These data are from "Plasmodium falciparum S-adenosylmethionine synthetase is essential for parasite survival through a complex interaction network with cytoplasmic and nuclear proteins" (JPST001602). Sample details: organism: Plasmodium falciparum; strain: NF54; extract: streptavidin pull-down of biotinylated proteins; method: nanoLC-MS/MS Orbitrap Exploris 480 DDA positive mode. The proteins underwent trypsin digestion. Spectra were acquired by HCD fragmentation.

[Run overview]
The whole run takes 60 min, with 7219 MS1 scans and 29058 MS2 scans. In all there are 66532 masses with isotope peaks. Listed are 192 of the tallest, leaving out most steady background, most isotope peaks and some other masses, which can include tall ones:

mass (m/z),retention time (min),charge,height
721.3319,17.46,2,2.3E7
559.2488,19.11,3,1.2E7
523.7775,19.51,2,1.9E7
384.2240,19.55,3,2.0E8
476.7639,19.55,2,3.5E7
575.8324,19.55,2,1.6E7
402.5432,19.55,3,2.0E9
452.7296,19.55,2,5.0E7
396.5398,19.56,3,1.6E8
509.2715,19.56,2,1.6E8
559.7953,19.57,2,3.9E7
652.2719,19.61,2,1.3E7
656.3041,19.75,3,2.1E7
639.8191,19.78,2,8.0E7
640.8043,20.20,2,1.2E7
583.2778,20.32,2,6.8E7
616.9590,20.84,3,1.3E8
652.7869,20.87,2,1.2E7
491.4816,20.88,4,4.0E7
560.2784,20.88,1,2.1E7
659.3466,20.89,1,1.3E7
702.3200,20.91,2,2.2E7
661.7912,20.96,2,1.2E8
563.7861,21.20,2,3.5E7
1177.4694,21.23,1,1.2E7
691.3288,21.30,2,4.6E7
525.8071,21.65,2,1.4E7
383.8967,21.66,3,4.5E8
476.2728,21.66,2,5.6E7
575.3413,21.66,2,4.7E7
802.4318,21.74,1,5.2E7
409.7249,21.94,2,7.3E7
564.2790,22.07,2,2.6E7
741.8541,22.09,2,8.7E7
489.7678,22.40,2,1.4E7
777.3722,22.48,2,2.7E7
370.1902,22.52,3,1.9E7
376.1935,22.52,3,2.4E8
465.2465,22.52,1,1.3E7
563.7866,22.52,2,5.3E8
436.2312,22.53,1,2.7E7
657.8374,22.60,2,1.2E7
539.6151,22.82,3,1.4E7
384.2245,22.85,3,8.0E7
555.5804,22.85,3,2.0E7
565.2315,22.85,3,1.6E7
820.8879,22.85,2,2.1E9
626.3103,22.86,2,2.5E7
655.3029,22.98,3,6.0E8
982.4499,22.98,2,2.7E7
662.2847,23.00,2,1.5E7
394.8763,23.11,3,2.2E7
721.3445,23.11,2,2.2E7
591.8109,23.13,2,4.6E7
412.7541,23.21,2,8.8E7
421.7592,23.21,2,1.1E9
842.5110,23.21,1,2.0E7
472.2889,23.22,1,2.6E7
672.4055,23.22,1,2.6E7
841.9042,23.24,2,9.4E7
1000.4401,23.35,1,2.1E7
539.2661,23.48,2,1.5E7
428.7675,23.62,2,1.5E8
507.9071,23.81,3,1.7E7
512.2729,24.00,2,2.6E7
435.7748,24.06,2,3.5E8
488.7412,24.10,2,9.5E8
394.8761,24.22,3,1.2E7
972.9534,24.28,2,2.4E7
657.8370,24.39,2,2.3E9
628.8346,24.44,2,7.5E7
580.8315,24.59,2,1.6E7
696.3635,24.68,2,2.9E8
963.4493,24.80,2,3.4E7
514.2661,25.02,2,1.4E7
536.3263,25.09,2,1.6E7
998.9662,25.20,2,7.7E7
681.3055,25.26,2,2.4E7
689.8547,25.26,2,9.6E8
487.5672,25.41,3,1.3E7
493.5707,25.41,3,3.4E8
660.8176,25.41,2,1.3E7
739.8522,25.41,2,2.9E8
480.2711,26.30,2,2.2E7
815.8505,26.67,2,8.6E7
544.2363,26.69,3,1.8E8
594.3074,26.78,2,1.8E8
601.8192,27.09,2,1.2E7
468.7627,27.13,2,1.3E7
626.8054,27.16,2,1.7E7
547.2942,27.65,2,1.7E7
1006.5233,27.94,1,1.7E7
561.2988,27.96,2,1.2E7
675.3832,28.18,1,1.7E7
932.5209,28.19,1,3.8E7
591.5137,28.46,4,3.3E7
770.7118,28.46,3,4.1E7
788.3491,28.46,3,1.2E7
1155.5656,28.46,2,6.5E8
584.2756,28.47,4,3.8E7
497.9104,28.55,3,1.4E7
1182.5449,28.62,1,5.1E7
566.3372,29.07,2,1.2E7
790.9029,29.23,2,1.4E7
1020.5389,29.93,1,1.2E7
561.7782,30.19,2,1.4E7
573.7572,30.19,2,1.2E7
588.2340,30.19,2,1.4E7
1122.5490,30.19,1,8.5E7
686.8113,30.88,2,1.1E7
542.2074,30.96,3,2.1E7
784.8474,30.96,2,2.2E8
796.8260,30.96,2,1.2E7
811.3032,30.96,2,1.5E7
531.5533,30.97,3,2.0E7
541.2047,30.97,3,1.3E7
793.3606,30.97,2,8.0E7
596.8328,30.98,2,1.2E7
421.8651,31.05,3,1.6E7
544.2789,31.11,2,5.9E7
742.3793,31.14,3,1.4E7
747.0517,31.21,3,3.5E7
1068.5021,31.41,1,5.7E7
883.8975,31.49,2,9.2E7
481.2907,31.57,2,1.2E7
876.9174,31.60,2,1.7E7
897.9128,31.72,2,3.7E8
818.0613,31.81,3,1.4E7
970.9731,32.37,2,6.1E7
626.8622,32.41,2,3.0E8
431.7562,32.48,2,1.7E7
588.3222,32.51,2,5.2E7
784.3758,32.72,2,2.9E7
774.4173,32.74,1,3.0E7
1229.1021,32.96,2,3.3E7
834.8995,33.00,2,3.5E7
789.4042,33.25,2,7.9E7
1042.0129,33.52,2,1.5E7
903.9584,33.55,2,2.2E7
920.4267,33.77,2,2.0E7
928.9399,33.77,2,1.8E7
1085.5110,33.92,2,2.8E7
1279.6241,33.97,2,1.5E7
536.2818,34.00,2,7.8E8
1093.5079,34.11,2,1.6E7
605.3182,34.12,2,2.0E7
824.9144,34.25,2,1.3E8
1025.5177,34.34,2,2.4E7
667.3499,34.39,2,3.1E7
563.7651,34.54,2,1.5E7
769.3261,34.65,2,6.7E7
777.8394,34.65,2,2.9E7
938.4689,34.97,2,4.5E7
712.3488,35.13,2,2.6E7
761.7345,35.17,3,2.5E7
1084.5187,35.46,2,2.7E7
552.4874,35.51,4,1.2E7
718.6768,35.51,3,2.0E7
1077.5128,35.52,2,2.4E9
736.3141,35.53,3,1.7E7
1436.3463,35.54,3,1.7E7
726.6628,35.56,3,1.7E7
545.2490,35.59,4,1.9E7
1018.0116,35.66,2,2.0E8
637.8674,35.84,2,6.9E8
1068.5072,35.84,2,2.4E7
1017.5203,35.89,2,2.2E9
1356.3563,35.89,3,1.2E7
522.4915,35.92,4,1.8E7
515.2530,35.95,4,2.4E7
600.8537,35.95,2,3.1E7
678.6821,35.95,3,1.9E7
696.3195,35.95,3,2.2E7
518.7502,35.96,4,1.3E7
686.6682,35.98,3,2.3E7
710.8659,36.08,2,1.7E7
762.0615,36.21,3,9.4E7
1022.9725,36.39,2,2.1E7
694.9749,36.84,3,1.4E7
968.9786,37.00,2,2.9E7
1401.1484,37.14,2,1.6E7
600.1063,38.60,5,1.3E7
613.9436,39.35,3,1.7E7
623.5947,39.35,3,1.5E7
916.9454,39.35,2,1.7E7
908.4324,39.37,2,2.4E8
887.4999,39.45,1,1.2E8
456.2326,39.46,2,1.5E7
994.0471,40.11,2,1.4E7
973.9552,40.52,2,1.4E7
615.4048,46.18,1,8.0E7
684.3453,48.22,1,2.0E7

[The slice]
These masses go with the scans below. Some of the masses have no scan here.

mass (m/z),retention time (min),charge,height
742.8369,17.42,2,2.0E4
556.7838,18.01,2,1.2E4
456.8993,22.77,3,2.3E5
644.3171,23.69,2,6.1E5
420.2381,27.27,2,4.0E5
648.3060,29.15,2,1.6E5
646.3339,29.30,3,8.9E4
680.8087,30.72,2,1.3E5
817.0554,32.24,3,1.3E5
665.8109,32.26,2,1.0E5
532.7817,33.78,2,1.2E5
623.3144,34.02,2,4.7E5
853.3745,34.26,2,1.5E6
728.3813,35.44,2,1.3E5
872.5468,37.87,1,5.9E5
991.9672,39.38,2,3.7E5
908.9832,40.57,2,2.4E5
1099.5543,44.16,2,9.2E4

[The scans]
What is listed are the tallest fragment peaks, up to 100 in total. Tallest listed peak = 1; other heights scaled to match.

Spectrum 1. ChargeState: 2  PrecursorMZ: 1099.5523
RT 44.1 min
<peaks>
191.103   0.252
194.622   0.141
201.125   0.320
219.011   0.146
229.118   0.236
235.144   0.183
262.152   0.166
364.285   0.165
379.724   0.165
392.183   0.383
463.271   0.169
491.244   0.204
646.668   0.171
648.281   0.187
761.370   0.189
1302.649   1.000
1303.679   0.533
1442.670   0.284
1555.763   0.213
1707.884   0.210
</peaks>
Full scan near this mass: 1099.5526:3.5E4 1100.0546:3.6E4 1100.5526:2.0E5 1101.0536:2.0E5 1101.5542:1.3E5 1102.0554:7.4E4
Fragment annotation: y5+ (648.281), y6+ (761.370), y11+ (1302.649), y14+ (1707.884), b2+ (229.118), b3+ (392.183), b4+ (491.244), a2+ (201.125)
Peptide: EVYVYELPSMLLIEDQEK
Conf.: strong
Other contenders: none in contention

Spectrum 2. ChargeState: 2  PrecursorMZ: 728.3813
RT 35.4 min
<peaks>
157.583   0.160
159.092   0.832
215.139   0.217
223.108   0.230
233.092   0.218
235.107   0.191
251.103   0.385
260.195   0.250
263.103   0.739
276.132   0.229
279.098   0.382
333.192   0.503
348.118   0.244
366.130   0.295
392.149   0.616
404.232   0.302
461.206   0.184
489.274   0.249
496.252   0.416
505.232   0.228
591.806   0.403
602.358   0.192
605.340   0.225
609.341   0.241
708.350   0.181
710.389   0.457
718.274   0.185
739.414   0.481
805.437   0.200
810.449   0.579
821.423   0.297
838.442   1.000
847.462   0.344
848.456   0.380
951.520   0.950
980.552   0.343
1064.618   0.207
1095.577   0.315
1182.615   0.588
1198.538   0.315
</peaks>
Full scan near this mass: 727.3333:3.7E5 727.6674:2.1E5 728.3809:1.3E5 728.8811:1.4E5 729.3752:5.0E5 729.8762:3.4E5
Fragment annotation: y4+ (496.252), y5+ (609.341), y6+ (710.389), y7+ (838.442), y8+ (951.520), y9+ (1064.618), b2+ (263.103), b3+ (392.149), b4+ (505.232), y7-NH3+ (821.423), a2+ (235.107)
Peptide: FDELLQTLGTYR
Conf.: very strong
Other contenders: none in contention

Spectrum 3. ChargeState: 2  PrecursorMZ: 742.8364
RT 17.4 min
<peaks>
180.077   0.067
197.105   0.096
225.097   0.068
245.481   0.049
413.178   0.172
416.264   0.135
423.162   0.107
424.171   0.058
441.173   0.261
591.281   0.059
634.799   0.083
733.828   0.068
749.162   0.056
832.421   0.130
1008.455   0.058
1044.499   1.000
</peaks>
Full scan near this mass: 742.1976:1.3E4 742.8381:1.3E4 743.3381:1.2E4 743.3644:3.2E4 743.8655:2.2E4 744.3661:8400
Fragment annotation: y8+ (1044.499), b4+ (441.173), b4-H2O+ (423.162), a4+ (413.178), prec-H2O++ (733.828)
Peptide: NDPNYKEAYENK
Conf.: weak
Other contenders: none in contention

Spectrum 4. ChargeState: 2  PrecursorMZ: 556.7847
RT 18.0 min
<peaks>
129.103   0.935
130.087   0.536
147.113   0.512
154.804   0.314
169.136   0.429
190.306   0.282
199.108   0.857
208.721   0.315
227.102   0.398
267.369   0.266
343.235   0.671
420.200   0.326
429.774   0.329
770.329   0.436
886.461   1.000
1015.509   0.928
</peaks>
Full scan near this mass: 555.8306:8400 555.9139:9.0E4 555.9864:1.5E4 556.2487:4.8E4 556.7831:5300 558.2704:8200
Fragment annotation: y1+ (147.113), y3+ (343.235), y8+ (886.461), y9+ (1015.509), b2+ (227.102), b7+ (770.329), y1-H2O+ (129.103), y1-NH3+ (130.087), a2+ (199.108)
Peptide: PEDDKNAPVK
Conf.: strong
Other contenders: none in contention

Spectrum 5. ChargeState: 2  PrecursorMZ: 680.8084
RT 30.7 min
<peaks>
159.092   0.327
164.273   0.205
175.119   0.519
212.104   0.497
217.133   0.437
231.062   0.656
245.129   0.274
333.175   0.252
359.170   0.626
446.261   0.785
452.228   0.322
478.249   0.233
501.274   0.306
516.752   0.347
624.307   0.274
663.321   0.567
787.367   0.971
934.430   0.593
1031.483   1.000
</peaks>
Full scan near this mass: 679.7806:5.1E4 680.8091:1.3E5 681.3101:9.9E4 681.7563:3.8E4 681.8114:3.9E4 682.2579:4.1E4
Fragment annotation: y3+ (333.175), y6+ (624.307), y7+ (787.367), y8+ (934.430), y9+ (1031.483), b2+ (231.062), int PF-CO (217.133), int PF (245.129)
Peptide: DDVPFYGSFGEK
Conf.: very strong
Other contenders: none in contention

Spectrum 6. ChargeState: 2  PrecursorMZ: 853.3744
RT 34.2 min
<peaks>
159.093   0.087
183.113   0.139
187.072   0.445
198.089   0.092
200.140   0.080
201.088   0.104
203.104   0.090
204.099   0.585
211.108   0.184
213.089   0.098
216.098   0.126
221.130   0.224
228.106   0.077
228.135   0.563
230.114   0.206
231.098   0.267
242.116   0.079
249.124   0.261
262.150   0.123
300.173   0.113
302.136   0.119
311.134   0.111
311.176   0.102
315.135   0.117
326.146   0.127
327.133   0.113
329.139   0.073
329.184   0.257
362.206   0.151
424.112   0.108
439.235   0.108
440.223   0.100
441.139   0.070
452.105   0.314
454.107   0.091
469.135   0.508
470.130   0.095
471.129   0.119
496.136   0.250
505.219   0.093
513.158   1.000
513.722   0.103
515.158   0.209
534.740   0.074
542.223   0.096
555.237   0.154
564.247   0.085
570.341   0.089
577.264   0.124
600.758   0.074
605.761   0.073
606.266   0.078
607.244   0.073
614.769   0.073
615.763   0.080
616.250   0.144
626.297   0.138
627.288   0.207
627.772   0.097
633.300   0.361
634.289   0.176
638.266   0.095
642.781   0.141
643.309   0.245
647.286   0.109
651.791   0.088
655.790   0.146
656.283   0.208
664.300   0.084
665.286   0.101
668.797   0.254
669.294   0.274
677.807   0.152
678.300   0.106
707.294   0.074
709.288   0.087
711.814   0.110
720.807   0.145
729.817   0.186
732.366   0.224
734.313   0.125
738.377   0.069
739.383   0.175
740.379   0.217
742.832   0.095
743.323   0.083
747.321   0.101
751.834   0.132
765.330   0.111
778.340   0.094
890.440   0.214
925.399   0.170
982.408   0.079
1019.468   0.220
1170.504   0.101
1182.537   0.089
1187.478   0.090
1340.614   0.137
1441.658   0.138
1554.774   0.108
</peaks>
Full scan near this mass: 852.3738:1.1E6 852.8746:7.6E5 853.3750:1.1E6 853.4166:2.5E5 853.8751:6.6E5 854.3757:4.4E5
Fragment annotation: no assignments
Peptide: no peptide assigned

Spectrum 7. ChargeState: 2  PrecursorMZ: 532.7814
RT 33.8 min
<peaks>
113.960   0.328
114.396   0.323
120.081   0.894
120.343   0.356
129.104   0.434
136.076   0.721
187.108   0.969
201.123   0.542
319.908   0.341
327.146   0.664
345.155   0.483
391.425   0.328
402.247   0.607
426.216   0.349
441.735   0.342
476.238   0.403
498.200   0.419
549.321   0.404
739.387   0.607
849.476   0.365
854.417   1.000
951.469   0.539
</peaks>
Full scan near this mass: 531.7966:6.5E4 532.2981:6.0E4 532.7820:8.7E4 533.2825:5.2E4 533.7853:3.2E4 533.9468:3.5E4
Fragment annotation: no assignments
Peptide: no peptide assigned

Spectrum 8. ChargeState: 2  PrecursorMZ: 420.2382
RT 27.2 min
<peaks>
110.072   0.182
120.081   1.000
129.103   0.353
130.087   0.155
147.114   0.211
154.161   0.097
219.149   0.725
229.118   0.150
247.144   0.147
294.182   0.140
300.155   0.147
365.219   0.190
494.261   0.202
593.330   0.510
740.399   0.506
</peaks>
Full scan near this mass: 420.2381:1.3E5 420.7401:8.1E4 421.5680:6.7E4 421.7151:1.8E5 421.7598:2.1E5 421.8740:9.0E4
Fragment annotation: y1+ (147.114), y2+ (294.182), y3+ (365.219), y4+ (494.261), y5+ (593.330), y6+ (740.399), b2+ (247.144), y1-H2O+ (129.103), y1-NH3+ (130.087), a2+ (219.149), int VE (229.118), int VEA (300.155), imm(F) (120.081)
Peptide: VFVEAFK
Conf.: very strong
Other contenders: none in contention

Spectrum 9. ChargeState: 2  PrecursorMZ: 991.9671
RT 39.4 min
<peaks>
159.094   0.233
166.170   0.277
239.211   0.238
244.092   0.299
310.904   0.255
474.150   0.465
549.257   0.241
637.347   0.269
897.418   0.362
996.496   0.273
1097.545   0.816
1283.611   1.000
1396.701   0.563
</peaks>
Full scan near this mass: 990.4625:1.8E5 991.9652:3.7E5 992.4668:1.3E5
Fragment annotation: y7+ (897.418), y8+ (996.496), y9+ (1097.545), y10+ (1283.611), y11+ (1396.701), b2+ (244.092), b4+ (474.150), imm(W) (159.094)
Peptide: NEDDLLWTVSLYEEEK
Conf.: strong
Other contenders: none in contention

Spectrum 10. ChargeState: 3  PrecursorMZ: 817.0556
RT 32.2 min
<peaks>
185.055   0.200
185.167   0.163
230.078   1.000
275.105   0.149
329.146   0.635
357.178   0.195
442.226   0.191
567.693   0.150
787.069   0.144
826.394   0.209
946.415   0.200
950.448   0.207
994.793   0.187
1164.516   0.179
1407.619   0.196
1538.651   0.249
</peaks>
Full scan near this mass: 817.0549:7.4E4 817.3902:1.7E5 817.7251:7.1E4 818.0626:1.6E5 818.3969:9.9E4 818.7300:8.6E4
Fragment annotation: y8+ (950.448), y10+ (1164.516), y12+ (1407.619), y13+ (1538.651), y14++ (826.394), b2+ (230.078), b3+ (329.146), b4+ (442.226), y16-NH3++ (946.415), int VQE (357.178)
Peptide: DNVIVQEIMNEDVNEKDTESK
Conf.: strong
Other contenders: none in contention

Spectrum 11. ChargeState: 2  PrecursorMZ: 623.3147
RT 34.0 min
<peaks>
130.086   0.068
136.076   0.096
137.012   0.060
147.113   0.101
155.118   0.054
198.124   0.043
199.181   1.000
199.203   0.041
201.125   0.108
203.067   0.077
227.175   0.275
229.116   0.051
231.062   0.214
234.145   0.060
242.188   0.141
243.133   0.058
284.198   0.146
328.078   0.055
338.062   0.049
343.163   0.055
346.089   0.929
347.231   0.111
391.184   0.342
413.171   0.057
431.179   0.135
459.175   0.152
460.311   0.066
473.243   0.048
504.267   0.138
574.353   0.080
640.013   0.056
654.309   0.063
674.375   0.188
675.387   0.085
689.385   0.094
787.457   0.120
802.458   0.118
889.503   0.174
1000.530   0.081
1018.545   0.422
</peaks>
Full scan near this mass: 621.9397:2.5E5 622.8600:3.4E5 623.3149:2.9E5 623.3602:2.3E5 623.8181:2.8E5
Fragment annotation: y3+ (391.184), y4+ (504.267), y6+ (674.375), y7+ (787.457), b2+ (231.062), b3+ (346.089), b4+ (459.175), b3-H2O+ (328.078), a2+ (203.067), a4+ (431.179), int IIG (284.198)
Peptide: DDDIIGIIKDE
Conf.: very strong
Other contenders: none in contention

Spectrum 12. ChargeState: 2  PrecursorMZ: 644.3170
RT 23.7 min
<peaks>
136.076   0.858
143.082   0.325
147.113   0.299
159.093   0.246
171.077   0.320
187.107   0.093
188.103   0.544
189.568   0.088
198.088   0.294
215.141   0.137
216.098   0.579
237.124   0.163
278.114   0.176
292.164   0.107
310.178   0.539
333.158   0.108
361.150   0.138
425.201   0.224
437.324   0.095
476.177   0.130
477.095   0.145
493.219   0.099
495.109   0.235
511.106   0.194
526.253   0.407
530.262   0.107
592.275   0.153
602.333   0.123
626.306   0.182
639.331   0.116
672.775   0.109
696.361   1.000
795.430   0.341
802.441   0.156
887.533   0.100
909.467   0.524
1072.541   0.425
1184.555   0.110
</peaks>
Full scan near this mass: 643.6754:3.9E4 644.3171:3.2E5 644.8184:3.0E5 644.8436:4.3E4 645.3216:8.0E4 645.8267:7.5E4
Fragment annotation: y1+ (147.113), y2+ (310.178), y3+ (425.201), y4+ (526.253), y5+ (639.331), y6+ (696.361), y7+ (795.430), y8+ (909.467), y9+ (1072.541), b2+ (216.098), b5+ (592.275), y2-H2O+ (292.164), b2-H2O+ (198.088), b3-H2O+ (361.150), b4-NH3+ (476.177), a2+ (188.103), int IT (215.141), int YN (278.114), imm(Y) (136.076)
Peptide: NTYNVGITDYK
Conf.: very strong
Other contenders: none in contention

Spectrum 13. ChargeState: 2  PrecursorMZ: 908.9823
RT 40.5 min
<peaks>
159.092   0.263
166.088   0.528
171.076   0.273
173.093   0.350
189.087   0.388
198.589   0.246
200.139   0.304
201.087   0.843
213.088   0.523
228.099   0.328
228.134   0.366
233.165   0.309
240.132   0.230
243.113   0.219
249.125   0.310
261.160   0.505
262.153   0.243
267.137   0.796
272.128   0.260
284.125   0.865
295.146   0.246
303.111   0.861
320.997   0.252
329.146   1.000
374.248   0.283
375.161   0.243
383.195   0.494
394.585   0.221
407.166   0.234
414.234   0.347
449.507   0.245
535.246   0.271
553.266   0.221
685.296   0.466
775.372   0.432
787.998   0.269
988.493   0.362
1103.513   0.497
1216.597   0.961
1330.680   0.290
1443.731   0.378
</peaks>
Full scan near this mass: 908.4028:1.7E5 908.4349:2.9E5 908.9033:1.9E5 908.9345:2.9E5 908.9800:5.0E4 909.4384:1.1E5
Fragment annotation: y2+ (262.153), y7+ (775.372), y9+ (988.493), y10+ (1103.513), y11+ (1216.597), y13+ (1443.731), b2+ (261.160), b3+ (374.248), a2+ (233.165), int DNV (329.146)
Peptide: FLLNILDNVQANAESR
Conf.: strong
Other contenders: none in contention

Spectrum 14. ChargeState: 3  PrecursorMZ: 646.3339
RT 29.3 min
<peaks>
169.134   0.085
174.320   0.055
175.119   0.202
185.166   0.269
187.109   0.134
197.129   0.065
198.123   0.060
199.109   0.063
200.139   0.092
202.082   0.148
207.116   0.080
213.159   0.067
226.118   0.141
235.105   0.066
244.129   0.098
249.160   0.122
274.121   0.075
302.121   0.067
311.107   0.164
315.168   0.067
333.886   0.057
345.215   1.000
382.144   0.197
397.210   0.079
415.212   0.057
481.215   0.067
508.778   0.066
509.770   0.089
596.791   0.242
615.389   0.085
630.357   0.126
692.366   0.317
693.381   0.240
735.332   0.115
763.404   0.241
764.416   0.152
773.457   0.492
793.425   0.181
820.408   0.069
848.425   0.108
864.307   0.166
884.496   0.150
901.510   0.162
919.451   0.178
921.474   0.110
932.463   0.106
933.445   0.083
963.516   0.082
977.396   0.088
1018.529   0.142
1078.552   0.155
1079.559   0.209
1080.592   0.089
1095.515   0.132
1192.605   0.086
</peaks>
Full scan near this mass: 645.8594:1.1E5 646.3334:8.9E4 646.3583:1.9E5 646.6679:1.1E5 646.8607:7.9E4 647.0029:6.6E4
Fragment annotation: y1+ (175.119), y5+ (630.357), y6+ (793.425), y6++ (397.210), y7+ (921.474), y8+ (1018.529), y8++ (509.770), b3+ (315.168), b6+ (735.332), b7+ (848.425), b8+ (919.451)
Peptide: KGEEQYLAPQYLNIDR
Conf.: very strong
Other contenders: none in contention

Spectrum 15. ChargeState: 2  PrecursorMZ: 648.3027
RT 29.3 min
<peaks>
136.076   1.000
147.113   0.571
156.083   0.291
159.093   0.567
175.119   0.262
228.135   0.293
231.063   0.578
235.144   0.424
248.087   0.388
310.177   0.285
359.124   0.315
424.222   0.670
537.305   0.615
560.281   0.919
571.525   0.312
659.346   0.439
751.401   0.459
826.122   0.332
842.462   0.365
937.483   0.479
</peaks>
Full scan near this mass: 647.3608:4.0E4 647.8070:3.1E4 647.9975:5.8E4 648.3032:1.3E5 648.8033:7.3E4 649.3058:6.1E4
Fragment annotation: y1+ (147.113), y2+ (310.177), y3+ (424.222), y4+ (537.305), y6+ (751.401), y7+ (937.483), b2+ (231.063), b3+ (359.124), int IN (228.135), imm(Y) (136.076), imm(W) (159.093)
Peptide: DDQWDVINYK
Conf.: very strong
Other contenders: none in contention

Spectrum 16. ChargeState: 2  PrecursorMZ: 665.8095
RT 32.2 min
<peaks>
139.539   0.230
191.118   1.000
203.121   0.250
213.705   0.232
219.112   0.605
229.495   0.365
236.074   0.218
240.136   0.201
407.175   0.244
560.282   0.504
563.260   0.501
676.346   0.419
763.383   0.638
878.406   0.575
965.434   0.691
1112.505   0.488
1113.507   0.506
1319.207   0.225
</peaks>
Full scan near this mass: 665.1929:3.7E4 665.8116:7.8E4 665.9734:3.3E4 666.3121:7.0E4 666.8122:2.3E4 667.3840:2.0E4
Fragment annotation: y3+ (407.175), y5+ (563.260), y6+ (676.346), y7+ (763.383), y8+ (878.406), y9+ (965.434), y10+ (1112.505), b2+ (219.112), a2+ (191.118), y10+ 13C (1113.507)
Peptide: AFFSDSLGVCER
Conf.: very strong
Other contenders: none in contention

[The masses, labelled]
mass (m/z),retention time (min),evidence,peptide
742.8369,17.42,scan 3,NDPNYKEAYENK (uncertain)
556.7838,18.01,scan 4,PEDDKNAPVK
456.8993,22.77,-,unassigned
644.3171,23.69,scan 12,NTYNVGITDYK
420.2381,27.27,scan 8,VFVEAFK
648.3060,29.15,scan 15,DDQWDVINYK
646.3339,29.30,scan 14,KGEEQYLAPQYLNIDR
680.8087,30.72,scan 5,DDVPFYGSFGEK
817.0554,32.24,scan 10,DNVIVQEIMNEDVNEKDTESK
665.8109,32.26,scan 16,AFFSDSLGVCER
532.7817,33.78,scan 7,unassigned
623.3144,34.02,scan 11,DDDIIGIIKDE
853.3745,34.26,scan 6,unassigned
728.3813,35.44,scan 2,FDELLQTLGTYR
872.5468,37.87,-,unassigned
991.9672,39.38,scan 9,NEDDLLWTVSLYEEEK
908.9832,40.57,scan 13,FLLNILDNVQANAESR
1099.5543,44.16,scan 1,EVYVYELPSMLLIEDQEK